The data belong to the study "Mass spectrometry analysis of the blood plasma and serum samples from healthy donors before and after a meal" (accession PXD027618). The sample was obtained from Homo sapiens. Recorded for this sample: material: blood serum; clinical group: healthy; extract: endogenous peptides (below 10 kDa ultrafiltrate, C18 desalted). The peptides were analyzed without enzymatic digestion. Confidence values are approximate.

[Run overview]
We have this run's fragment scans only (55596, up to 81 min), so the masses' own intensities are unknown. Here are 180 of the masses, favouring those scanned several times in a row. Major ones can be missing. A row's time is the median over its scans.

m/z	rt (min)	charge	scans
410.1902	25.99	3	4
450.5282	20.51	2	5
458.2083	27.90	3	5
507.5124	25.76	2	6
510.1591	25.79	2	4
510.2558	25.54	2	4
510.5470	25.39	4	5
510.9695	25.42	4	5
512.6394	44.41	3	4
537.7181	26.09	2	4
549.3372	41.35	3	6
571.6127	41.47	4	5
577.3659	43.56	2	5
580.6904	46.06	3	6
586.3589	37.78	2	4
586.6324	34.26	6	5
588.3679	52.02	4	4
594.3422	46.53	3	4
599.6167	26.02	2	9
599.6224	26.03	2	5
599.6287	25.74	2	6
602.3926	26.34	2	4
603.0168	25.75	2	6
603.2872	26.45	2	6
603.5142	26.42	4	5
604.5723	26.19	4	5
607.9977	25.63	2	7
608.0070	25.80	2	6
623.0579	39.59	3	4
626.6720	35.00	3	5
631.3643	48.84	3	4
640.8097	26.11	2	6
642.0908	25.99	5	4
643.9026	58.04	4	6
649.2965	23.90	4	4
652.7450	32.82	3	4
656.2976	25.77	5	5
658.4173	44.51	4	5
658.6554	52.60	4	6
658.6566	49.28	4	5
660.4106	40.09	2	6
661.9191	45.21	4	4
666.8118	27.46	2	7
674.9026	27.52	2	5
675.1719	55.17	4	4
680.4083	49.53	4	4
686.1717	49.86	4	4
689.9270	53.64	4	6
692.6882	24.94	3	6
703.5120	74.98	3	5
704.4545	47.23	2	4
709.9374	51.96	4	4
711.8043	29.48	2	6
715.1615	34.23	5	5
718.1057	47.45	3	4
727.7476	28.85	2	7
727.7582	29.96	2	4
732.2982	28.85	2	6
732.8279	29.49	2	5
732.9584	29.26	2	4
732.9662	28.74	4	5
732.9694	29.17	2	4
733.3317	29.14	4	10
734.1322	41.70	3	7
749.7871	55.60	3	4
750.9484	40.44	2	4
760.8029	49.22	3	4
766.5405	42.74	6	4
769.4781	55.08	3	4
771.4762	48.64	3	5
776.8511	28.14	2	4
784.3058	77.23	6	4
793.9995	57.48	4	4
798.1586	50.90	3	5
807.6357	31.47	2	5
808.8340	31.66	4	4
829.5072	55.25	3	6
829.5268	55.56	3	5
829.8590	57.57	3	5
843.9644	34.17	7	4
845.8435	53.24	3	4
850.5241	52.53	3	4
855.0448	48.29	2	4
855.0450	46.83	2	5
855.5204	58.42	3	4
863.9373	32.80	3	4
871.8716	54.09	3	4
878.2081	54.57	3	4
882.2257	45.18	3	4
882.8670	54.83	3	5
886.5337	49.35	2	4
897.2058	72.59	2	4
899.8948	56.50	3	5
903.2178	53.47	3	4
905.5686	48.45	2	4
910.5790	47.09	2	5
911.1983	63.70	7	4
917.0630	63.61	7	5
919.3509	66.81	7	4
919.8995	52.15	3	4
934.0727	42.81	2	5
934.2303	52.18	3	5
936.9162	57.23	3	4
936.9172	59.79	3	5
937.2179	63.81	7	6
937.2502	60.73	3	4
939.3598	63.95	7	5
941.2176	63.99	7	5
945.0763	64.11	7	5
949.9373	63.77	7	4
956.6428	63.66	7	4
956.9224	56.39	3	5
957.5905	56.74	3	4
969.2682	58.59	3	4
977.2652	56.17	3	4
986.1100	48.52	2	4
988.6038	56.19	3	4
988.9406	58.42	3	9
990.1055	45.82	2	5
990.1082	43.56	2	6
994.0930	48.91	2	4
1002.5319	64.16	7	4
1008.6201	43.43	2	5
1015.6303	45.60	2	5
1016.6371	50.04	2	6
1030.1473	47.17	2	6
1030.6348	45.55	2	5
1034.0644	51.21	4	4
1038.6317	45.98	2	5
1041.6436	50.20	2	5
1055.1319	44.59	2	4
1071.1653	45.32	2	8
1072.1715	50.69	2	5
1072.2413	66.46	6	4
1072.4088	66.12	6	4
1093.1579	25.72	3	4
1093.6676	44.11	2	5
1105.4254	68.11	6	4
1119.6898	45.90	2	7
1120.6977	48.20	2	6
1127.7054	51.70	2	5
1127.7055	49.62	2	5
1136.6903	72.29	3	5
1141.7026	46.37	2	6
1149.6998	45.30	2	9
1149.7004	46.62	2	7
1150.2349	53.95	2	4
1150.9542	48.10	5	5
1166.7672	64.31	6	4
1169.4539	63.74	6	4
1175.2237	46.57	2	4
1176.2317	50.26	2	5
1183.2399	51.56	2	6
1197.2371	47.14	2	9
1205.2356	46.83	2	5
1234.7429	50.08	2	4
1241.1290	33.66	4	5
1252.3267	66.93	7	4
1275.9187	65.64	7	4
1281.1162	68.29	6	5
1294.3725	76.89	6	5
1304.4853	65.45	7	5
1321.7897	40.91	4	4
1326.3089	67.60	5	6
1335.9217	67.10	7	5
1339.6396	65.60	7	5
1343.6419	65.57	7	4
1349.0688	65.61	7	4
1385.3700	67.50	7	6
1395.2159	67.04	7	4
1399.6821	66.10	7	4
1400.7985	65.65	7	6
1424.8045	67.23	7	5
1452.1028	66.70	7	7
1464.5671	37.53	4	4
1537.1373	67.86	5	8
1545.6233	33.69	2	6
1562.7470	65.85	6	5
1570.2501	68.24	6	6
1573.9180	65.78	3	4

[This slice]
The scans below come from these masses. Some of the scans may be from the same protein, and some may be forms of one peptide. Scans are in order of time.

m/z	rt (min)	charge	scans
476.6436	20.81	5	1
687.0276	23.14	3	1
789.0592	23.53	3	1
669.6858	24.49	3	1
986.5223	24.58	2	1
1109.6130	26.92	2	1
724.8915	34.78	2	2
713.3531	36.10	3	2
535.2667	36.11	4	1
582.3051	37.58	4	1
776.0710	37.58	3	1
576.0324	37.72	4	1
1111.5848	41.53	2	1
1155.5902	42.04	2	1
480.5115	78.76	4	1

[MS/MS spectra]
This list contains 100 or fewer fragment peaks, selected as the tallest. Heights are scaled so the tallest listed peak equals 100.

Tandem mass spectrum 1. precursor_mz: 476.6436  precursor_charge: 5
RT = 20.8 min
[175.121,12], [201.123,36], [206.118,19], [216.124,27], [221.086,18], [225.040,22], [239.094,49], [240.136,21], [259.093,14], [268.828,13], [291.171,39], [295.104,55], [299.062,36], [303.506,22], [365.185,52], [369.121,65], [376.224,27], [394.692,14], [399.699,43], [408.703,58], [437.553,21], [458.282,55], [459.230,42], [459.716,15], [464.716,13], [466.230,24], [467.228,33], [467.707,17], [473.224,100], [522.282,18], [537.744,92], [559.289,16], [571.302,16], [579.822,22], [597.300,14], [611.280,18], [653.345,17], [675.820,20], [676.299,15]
Sequence: RRGETESEEFEKLKQKQQE
Posterior probability: 90%
From: Caldesmon (CALD1, Q05682)
Peaks accounted for:
- 473.224: b8^2
- 537.744: b9^2
- 408.703: b7^2
- 365.185: b6^2
- 399.699: b7-H2O^2
- 579.822: y9^2
- 611.280: b10^2
- 259.093: y2-NH3
- 464.716: b8-NH3^2

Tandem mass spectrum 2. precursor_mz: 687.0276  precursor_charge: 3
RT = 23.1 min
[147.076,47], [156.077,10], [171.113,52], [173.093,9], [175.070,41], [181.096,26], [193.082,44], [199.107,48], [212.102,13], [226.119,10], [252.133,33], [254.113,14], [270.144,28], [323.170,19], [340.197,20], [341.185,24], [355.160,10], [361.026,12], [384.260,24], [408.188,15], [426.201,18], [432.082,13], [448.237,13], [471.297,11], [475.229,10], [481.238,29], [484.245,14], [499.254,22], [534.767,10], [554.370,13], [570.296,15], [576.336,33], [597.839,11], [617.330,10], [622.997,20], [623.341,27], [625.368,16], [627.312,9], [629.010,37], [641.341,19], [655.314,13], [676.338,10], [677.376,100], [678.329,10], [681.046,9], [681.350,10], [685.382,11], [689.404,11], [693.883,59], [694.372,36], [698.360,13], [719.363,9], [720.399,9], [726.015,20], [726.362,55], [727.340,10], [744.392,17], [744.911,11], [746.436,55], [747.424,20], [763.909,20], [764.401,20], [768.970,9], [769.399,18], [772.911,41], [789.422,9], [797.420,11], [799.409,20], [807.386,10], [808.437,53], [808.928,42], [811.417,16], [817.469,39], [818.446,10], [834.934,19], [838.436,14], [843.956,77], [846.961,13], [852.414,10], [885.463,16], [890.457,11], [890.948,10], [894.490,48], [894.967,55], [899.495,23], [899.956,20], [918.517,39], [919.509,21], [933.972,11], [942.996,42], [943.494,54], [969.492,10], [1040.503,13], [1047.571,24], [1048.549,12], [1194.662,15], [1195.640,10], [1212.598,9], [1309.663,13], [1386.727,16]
Sequence: SSPTAAGTPNKETAGLKVGVSS
Posterior probability: 99%
From: Caldesmon (CALD1, Q05682)
Peaks accounted for:
- 843.956: y18^2
- 693.883: y14^2
- 746.436: y8
- 943.494: y20^2 isotope
- 808.437: y17^2
- 894.490: y19^2
- 147.076: a2
- 193.082: y2
- 942.996: y20^2
- 772.911: y16^2
- 175.070: b2
- 918.517: y10
- 817.469: y9
- 576.336: y6
- 252.133: int(PTA-H2O)
- 270.144: int(PTA)
- 1047.571: y11
- 384.260: int(KVGV)
- 764.401: y16-NH3^2
- 763.909: y16-H2O^2
- 340.197: int(PNK)
- 834.934: y18-H2O^2
- 426.201: b5-H2O
- 885.463: y19-H2O^2
- 254.113: b3-H2O
- 448.237: y5
- 846.961: b18-H2O^2
- 655.314: b8-H2O
- 797.420: b17-H2O^2
- 685.382: y14-NH3^2
- 681.350: p-NH3^3
- 355.160: b4-H2O

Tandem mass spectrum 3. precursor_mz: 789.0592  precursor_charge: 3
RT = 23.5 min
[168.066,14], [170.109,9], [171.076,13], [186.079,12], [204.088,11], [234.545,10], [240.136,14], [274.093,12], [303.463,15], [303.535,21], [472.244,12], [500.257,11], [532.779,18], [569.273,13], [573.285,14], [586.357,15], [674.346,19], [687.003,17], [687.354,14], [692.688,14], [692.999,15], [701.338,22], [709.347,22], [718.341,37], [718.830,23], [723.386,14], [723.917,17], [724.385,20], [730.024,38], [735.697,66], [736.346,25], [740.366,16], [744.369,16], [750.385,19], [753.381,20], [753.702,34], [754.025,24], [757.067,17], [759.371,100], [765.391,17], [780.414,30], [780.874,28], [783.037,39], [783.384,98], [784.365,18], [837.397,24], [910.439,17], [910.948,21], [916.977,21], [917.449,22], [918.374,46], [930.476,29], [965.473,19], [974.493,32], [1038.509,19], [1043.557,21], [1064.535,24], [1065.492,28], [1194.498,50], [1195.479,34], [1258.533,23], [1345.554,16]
Sequence: RGETESEEFEKLKQKQQEAA
Posterior probability: 90%
From: Caldesmon (CALD1, Q05682)
Peaks accounted for:
- 783.384: p-NH3^3
- 1194.498: b10
- 918.374: b8
- 718.341: b12^2
- 974.493: b16^2
- 780.414: y13-NH3^2
- 837.397: b14-H2O^2
- 709.347: b12-H2O^2
- 724.385: y12^2
- 674.346: y6
- 1038.509: b17^2
- 965.473: b16-H2O^2

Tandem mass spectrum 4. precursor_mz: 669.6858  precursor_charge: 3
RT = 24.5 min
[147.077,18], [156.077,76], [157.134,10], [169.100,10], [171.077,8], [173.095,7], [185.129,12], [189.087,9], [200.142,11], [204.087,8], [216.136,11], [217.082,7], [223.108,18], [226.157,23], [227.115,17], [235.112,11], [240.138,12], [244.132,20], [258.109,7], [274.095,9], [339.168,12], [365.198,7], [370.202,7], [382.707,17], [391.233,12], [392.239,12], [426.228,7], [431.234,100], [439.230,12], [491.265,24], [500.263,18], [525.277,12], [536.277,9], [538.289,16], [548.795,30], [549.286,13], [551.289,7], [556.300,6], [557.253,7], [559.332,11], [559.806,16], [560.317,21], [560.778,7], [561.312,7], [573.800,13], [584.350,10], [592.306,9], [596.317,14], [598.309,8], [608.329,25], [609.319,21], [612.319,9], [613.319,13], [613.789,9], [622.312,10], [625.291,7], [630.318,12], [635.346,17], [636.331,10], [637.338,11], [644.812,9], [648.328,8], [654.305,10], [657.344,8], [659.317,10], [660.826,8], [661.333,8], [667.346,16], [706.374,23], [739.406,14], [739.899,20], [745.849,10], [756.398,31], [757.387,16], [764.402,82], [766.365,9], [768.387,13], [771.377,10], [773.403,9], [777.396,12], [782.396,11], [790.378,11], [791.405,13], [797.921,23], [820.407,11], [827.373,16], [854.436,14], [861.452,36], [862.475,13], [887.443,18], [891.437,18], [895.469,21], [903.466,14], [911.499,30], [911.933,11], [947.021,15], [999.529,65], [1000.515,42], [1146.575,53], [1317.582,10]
Sequence: SGVIARGDKDFPPAAAQVAH
Posterior probability: 99%
From: Death-associated protein 1 (DAP, P51397)
Peaks accounted for:
- 431.234: y9^2
- 764.402: y8
- 156.077: y1
- 999.529: b10
- 1146.575: b11
- 861.452: y9
- 756.398: b8
- 491.265: b10-H2O^2
- 706.374: b14^2
- 244.132: b3
- 500.263: b10^2
- 382.707: y8^2
- 227.115: y2
- 667.346: y7
- 596.317: y6
- 573.800: b11^2
- 768.387: b16-H2O^2
- 613.319: b12-H2O^2
- 777.396: b16^2
- 525.277: y5
- 439.230: int(PAAAQ)
- 185.129: int(IA)
- 216.136: a3
- 157.134: int(IA-CO)
- 584.350: b6

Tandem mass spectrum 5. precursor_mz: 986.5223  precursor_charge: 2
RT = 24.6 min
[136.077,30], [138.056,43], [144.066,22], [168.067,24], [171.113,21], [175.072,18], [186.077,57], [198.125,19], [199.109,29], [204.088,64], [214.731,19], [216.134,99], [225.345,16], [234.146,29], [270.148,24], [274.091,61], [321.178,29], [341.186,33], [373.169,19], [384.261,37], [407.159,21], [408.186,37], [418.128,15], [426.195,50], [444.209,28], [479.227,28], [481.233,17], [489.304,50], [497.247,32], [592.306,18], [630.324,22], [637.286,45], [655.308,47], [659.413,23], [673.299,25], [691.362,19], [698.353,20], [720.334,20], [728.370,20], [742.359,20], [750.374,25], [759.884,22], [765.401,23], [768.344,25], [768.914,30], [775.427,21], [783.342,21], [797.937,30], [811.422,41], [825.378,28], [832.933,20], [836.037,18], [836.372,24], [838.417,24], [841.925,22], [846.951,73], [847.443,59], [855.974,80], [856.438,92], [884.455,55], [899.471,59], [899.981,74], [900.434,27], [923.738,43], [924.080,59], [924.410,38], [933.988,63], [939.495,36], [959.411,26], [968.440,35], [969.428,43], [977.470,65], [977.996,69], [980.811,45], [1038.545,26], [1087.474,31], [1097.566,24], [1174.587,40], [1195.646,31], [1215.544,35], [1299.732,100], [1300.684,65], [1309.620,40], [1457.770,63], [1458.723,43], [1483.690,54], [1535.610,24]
Relative to scan 2, the neutral mass is about 87.03 Da lighter. Recurring here: scan 2's b2. Moved by the same mass, divided by the ion's charge: scan 2's y6 to 489.304 (y5 here), y8 to 659.413 (y7 here), y20^2 to 899.471 (y19^2 here).
Sequence: SSPTAAGTPNKETAGLKVGVS
Posterior probability: 90%
From: Caldesmon (CALD1, Q05682)
Peaks accounted for:
- 1299.732: y13
- 846.951: b18-H2O^2
- 977.996: p-NH3^2
- 933.988: b20^2
- 1457.770: y15
- 899.471: y19^2
- 847.443: b18-NH3^2
- 884.455: b19^2
- 426.195: b5-H2O
- 489.304: y5
- 655.308: b8-H2O
- 384.261: int(KVGV)
- 444.209: b5
- 673.299: b8
- 659.413: y7
- 742.359: b16^2
- 373.169: b4
- 175.072: b2

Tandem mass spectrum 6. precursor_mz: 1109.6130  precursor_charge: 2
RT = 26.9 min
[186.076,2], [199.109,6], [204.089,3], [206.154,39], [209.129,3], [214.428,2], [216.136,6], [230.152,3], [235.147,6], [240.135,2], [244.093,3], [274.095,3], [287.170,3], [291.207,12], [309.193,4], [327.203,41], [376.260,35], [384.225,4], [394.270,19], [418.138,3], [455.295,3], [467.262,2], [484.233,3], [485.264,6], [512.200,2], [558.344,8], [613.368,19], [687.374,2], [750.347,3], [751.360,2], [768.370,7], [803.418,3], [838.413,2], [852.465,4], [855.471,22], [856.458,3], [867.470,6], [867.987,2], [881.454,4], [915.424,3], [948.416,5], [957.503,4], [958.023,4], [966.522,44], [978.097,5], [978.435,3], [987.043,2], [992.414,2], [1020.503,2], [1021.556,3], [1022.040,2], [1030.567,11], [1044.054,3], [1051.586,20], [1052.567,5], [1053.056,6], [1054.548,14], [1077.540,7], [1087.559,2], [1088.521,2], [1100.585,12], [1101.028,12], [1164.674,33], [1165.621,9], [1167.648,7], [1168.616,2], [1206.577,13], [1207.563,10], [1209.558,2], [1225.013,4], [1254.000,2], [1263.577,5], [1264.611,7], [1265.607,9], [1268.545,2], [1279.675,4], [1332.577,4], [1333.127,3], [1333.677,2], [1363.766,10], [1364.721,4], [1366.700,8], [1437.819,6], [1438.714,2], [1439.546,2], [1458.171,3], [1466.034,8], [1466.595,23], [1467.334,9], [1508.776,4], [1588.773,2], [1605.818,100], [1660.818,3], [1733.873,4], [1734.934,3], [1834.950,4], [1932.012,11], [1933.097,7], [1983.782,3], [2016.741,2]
Sequence: SAKPTKPAASDLPVPAEGVRNI
Posterior probability: 99%
From: Caldesmon (CALD1, Q05682)
Peaks accounted for:
- 966.522: y19^2
- 327.203: int(KPT)
- 1164.674: y11
- 855.471: y8
- 1051.586: y10
- 613.368: b6
- 1054.548: b11
- 1030.567: y20^2
- 1363.766: b14
- 558.344: y5
- 1167.648: b12
- 485.264: b5
- 867.470: y17^2
- 309.193: int(KPT-H2O)
- 1279.675: y12
- 958.023: y19-NH3^2
- 384.225: b4
- 455.295: int(KPTK)
- 1044.054: b21^2
- 803.418: y16^2
- 1021.556: y20-H2O^2
- 287.170: b3
- 467.262: b5-H2O
- 987.043: b20^2
- 240.135: int(PAA)
- 687.374: y6

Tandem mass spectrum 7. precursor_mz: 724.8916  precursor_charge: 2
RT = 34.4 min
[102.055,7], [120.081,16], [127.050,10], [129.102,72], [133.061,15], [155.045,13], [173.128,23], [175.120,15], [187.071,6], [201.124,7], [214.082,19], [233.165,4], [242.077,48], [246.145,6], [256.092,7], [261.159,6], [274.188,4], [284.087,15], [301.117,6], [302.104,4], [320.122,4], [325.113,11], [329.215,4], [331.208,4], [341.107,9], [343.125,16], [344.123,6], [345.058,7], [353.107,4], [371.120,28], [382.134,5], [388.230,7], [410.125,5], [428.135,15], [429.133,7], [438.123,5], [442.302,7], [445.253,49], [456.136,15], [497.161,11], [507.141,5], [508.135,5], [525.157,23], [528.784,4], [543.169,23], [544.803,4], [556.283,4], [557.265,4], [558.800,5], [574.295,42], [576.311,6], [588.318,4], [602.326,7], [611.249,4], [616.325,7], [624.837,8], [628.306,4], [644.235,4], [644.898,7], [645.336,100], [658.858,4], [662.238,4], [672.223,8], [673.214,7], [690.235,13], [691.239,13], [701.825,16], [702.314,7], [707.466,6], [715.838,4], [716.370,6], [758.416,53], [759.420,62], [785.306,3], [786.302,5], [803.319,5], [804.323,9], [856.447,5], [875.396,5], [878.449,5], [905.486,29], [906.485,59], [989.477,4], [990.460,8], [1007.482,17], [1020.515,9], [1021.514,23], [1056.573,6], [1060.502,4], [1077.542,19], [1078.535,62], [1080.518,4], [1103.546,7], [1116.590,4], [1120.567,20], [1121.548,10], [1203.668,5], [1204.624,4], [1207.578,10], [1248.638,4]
Sequence: SLKIEERAEFLN
Posterior probability: 90%
From: Caldesmon (CALD1, Q05682)
Peaks accounted for:
- 173.128: a2
- 1120.567: y9
- 1007.482: y8
- 120.081: imm F
- 133.061: y1
- 624.837: y10^2
- 990.460: y8-NH3
- 602.326: b10^2
- 1103.546: y9-NH3
- 201.124: b2
- 102.055: imm E
- 442.302: b4
- 616.325: y10-NH3^2
- 1056.573: b9
- 716.370: p-NH3^2
- 246.145: y2
- 878.449: y7
- 658.858: b11^2
- 329.215: b3
- 528.784: b9^2
- 989.477: y8-H2O
- 1248.638: y10

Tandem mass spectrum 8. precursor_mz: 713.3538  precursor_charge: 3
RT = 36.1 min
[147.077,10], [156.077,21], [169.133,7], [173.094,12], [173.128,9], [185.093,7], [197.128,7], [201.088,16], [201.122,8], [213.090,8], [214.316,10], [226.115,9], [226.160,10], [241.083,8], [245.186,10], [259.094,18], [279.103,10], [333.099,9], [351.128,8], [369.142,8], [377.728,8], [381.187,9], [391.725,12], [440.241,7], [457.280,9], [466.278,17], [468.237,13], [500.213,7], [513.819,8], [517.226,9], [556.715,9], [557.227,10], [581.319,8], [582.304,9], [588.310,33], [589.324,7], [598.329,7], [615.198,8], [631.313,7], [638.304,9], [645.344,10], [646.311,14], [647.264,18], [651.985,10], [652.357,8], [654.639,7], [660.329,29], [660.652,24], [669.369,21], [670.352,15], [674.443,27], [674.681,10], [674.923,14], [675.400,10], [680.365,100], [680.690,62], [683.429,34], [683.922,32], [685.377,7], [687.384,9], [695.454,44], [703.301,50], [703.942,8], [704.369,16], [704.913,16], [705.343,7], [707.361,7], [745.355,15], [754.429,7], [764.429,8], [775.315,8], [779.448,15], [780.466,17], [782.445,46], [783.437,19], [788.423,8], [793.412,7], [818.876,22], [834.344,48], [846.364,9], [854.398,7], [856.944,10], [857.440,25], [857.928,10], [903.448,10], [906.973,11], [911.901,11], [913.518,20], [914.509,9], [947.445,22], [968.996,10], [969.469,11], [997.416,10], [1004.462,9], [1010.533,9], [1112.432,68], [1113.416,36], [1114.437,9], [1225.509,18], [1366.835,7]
Sequence: STRGDADMYDLPKKEDALL
Posterior probability: 90%
From: Emerin (EMD, P50402)
Peaks accounted for:
- 1112.432: b10
- 703.301: b7
- 834.344: b8
- 947.445: b17^2
- 913.518: y8
- 1225.509: b11
- 911.901: b16^2
- 997.416: b9
- 245.186: y2
- 457.280: y8^2
- 556.715: b10^2
- 513.819: y9^2
- 854.398: b15^2
- 500.213: b5-NH3
- 707.361: p-H2O^3

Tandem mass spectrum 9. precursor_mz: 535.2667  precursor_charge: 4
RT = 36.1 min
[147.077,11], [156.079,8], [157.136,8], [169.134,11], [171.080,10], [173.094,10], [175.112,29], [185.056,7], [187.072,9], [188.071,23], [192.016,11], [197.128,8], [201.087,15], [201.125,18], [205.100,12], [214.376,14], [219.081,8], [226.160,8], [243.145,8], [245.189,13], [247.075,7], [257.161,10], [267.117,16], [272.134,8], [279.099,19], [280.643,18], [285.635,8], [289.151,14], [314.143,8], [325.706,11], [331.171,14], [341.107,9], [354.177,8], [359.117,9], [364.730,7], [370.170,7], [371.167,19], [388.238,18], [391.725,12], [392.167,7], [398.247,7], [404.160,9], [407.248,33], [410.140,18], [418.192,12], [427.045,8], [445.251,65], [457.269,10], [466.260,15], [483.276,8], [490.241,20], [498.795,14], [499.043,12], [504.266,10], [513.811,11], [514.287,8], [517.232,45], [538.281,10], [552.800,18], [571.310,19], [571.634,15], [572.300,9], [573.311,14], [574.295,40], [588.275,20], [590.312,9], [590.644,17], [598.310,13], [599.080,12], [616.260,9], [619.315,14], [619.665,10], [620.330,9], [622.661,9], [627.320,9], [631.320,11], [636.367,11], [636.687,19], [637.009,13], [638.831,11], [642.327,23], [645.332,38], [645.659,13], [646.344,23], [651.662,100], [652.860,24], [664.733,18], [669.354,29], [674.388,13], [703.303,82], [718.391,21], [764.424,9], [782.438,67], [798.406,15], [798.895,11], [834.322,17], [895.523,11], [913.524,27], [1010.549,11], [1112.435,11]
The same neutral mass as scan 8, in a different charge state and at about the same time. Shared peaks include that scan's b7, b10, y2, y8, y8^2 and y9^2.
Sequence: STRGDADMYDLPKKEDALL
Posterior probability: 90%
From: Emerin (EMD, P50402)
Peaks accounted for:
- 703.303: b7
- 517.232: b5
- 913.524: y8
- 652.860: y11^2
- 718.391: y12^2
- 588.275: b6
- 245.189: y2
- 895.523: y8-H2O
- 1112.435: b10
- 513.811: y9^2
- 173.094: b3^2
- 457.269: y8^2
- 285.635: b6-H2O^2

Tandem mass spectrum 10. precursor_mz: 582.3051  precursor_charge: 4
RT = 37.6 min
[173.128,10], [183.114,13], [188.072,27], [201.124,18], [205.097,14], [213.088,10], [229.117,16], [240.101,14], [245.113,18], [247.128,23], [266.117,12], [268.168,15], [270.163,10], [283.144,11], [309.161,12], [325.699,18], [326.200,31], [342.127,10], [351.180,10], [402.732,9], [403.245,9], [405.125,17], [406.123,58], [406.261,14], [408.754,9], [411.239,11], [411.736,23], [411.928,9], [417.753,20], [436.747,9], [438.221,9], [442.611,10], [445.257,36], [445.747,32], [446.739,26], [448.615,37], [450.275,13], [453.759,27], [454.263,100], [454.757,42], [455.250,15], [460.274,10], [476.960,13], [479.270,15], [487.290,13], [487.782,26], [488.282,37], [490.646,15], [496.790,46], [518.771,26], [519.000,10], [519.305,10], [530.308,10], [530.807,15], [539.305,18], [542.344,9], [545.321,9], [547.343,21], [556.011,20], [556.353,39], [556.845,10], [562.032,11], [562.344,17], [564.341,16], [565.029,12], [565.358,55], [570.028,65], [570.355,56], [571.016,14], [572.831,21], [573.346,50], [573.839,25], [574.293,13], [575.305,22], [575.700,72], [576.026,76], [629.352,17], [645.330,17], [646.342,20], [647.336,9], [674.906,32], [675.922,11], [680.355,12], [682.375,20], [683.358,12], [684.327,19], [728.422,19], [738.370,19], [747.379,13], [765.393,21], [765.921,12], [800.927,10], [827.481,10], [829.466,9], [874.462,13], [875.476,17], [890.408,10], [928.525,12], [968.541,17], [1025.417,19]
Sequence: LDVNHFAPDELTVKTKDGVVE
Posterior probability: 90%
From: Heat shock protein beta-1 (HSPB1, P04792)
Peaks accounted for:
- 487.782: y9^2
- 247.128: y2
- 765.393: y14^2
- 646.342: y6
- 738.370: y20^3
- 201.124: a2
- 875.476: y8
- 229.117: b2
- 479.270: y9-NH3^2
- 874.462: y16^2
- 747.379: y7
- 800.927: y15^2

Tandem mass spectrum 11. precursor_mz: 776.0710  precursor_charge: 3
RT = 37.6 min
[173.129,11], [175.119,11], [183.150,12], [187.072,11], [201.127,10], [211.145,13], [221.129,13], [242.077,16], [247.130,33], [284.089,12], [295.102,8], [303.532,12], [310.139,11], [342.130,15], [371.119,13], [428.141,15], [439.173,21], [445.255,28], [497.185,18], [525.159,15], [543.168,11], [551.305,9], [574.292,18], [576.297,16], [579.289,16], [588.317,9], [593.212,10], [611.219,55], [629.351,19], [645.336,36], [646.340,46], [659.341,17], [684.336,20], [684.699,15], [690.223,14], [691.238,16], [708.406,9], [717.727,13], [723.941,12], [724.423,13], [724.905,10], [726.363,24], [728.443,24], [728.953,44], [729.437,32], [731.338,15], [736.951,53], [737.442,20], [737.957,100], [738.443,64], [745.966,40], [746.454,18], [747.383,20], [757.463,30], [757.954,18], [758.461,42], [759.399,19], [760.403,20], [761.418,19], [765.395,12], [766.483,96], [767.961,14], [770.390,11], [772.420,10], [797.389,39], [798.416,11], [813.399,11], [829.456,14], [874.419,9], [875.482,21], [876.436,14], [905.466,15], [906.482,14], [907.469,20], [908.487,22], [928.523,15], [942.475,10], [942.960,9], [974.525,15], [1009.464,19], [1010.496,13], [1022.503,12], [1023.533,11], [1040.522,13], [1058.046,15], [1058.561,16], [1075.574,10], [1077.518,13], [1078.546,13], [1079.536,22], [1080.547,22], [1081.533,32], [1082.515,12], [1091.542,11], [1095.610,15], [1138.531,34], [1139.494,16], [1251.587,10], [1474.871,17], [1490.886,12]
The same neutral mass as scan 10, in a different charge state and at about the same time. The peaks in common include that scan's y2, y6, y7, y8 and y14^2.
Sequence: LDVNHFAPDELTVKTKDGVVE
Posterior probability: 99%
From: Heat shock protein beta-1 (HSPB1, P04792)
Peaks accounted for:
- 646.340: y6
- 797.389: b7
- 1138.531: b10
- 247.130: y2
- 726.363: b6
- 875.482: y8
- 747.383: y7
- 1009.464: b9
- 579.289: b5
- 1058.561: y10-NH3
- 876.436: b8-H2O
- 1040.522: b19^2
- 765.395: y14^2
- 770.390: p-NH3^3
- 201.127: a2
- 1251.587: b11

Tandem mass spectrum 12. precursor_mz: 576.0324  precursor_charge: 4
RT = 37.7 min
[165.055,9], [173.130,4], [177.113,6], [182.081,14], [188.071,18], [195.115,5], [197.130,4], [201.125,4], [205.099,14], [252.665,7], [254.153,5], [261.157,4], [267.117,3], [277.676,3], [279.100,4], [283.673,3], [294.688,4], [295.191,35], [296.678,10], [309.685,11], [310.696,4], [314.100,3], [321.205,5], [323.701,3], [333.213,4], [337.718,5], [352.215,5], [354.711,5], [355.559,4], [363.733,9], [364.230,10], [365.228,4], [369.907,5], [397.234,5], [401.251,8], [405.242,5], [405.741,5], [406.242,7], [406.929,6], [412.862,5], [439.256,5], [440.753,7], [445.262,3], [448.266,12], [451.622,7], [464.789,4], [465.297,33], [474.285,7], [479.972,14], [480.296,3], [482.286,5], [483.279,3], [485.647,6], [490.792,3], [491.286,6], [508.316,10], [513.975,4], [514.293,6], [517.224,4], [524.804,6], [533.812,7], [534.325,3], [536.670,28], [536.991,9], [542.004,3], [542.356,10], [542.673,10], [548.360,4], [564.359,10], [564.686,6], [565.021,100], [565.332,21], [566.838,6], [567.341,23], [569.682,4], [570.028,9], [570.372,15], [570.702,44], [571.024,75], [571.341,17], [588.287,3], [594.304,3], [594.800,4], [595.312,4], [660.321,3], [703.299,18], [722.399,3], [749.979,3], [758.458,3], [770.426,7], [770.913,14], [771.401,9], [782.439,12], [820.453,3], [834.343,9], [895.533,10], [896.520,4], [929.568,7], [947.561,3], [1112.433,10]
Relative to scan 8, the neutral mass is about 163.06 Da heavier. Shared peaks include scan 8's b7, b8 and b10.
Sequence: STRGDADMYDLPKKEDALLY
Posterior probability: 90%
From: Emerin (EMD, P50402)
Peaks accounted for:
- 703.299: b7
- 182.081: y1
- 1112.433: b10
- 834.343: b8
- 397.234: y10^3

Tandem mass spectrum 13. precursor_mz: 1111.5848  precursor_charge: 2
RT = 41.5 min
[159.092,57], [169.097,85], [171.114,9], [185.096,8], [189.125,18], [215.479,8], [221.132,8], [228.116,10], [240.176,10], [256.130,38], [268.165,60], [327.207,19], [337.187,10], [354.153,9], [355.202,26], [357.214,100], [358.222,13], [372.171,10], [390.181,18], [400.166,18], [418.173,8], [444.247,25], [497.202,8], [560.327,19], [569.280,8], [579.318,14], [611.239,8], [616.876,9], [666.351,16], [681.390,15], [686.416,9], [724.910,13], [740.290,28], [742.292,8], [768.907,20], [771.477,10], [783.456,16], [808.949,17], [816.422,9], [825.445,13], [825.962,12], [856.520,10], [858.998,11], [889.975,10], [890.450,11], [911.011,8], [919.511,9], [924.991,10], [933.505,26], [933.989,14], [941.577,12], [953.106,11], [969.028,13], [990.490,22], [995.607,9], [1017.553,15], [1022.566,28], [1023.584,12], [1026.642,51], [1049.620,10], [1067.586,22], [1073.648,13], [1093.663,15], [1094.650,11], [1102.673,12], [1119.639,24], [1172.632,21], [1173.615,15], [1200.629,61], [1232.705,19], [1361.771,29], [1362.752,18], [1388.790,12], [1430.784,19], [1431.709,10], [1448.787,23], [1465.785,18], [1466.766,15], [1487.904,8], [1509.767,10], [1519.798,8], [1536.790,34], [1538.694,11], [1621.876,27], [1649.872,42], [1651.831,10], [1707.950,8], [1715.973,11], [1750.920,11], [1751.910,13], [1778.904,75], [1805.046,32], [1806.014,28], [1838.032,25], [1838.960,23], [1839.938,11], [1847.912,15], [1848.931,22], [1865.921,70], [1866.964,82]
Sequence: GSSWPGYVRPLPPAAIESPAVA
Posterior probability: 99%
From: Heat shock protein beta-1 (HSPB1, P04792)
Peaks accounted for:
- 357.214: y4
- 1778.904: b17
- 1865.921: b18
- 1200.629: b11
- 268.165: int(PAV)
- 159.092: imm W
- 1649.872: b16
- 256.130: int(SPA)
- 1536.790: b15
- 1022.566: y11
- 444.247: y5
- 990.490: b9
- 1848.931: b18-NH3
- 1172.632: a11
- 768.907: b15^2
- 1232.705: y13
- 189.125: y2
- 390.181: a4
- 1465.785: b14
- 400.166: b4-H2O
- 1847.912: b18-H2O
- 579.318: int(PPAAIE)
- 825.445: b16^2
- 1388.790: y14
- 825.962: y16^2
- 337.187: int(PPAA)
- 889.975: b17^2
- 171.114: y2-H2O
- 1519.798: b15-NH3
- 418.173: b4
- 1707.950: y17

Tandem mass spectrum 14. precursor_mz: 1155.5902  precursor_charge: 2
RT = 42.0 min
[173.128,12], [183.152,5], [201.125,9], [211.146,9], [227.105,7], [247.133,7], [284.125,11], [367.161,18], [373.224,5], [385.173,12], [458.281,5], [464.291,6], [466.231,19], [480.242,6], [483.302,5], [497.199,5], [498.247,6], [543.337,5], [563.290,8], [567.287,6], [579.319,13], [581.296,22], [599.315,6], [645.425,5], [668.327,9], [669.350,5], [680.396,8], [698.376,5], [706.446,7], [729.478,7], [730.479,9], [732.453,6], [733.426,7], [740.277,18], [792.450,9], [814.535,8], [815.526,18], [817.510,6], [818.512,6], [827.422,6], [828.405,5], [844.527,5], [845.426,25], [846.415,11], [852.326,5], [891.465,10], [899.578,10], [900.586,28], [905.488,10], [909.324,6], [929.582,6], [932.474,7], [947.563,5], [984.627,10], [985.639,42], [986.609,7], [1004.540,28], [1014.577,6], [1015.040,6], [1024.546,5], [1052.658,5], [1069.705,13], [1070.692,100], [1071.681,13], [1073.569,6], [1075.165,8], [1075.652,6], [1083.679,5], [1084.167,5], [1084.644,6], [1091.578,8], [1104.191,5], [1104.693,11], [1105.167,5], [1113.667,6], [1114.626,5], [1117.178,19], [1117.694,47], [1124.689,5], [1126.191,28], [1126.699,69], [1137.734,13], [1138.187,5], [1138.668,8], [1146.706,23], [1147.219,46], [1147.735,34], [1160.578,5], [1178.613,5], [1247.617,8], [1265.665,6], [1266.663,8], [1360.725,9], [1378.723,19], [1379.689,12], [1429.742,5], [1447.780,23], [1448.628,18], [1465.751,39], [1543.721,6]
Sequence: LPPGVDPTQVSSSLSPEGTLTVE
Posterior probability: 90%
From: Heat shock protein beta-1 (HSPB1, P04792)
Peaks accounted for:
- 1465.751: b15
- 1004.540: b10
- 845.426: y8
- 1447.780: b15-H2O
- 1378.723: b14
- 579.319: b6
- 905.488: b9
- 211.146: b2
- 1360.725: b14-H2O
- 1091.578: b11
- 1247.617: b13-H2O
- 1266.663: b13 isotope
- 247.133: y2
- 932.474: y9
- 1265.665: b13
- 464.291: b5
- 1073.569: b11-H2O
- 827.422: y8-H2O
- 183.152: a2
- 1178.613: b12
- 1160.578: b12-H2O

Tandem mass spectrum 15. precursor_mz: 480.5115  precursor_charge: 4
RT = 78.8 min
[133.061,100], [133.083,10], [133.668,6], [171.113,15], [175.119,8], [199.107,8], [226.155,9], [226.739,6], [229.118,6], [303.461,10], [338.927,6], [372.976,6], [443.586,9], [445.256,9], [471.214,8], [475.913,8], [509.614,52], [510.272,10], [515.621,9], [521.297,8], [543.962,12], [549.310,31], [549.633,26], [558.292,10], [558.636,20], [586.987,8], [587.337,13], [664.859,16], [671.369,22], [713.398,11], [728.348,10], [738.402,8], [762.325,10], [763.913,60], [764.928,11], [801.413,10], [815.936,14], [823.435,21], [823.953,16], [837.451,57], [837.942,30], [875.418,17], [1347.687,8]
Against scan 7, this peptide measures about 470.25 Da heavier. Shared peaks include scan 7's y1. Shifted by that mass, divided by the ion's charge: that scan's b2 to 671.369 (b7 here), b9^2 to 763.913 (b14^2 here), b10^2 to 837.451 (b15^2 here).
Sequence: TPKGSSLKIEERAEFLN
Posterior probability: 90%
From: Caldesmon (CALD1, Q05682)
Peaks accounted for:
- 133.061: y1
- 763.913: b14^2
- 837.451: b15^2
- 509.614: b14^3
- 671.369: b7
- 558.636: b15^3
- 171.113: a2
- 558.292: b6
- 226.155: int(PK)
- 521.297: b10^2
- 199.107: b2
- 229.118: y2-NH3

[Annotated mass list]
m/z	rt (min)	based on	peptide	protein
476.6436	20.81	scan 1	RRGETESEEFEKLKQKQQE	CALD1
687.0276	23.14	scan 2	SSPTAAGTPNKETAGLKVGVSS	CALD1
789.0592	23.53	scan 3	RGETESEEFEKLKQKQQEAA	CALD1
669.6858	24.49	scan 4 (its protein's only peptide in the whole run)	SGVIARGDKDFPPAAAQVAH	DAP (rests on one peptide)
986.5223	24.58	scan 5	SSPTAAGTPNKETAGLKVGVS	CALD1
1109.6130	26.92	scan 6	SAKPTKPAASDLPVPAEGVRNI	CALD1
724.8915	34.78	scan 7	SLKIEERAEFLN	CALD1
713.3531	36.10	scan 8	STRGDADMYDLPKKEDALL	EMD
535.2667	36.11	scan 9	STRGDADMYDLPKKEDALL	EMD
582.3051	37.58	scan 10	LDVNHFAPDELTVKTKDGVVE	HSPB1
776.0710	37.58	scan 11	LDVNHFAPDELTVKTKDGVVE	HSPB1
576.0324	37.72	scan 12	STRGDADMYDLPKKEDALLY	EMD
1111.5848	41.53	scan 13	GSSWPGYVRPLPPAAIESPAVA	HSPB1
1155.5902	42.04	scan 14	LPPGVDPTQVSSSLSPEGTLTVE	HSPB1
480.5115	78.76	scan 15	TPKGSSLKIEERAEFLN	CALD1

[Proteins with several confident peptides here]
- Scans 1, 2, 3, 5, 6, 7 and 15: 7 peptides of Caldesmon (CALD1, Q05682). These scans cover residues 542-562, 638-654, 691-712 and 723-744 of its 793 residues.
- Scans 8, 9 and 12: 2 peptides of Emerin (EMD, P50402). These scans cover residues 66-85 of its 254 residues.
- Scans 10, 11, 13 and 14: 3 peptides of Heat shock protein beta-1 (HSPB1, P04792). These scans cover residues 48-69, 99-119 and 144-166 of its 205 residues.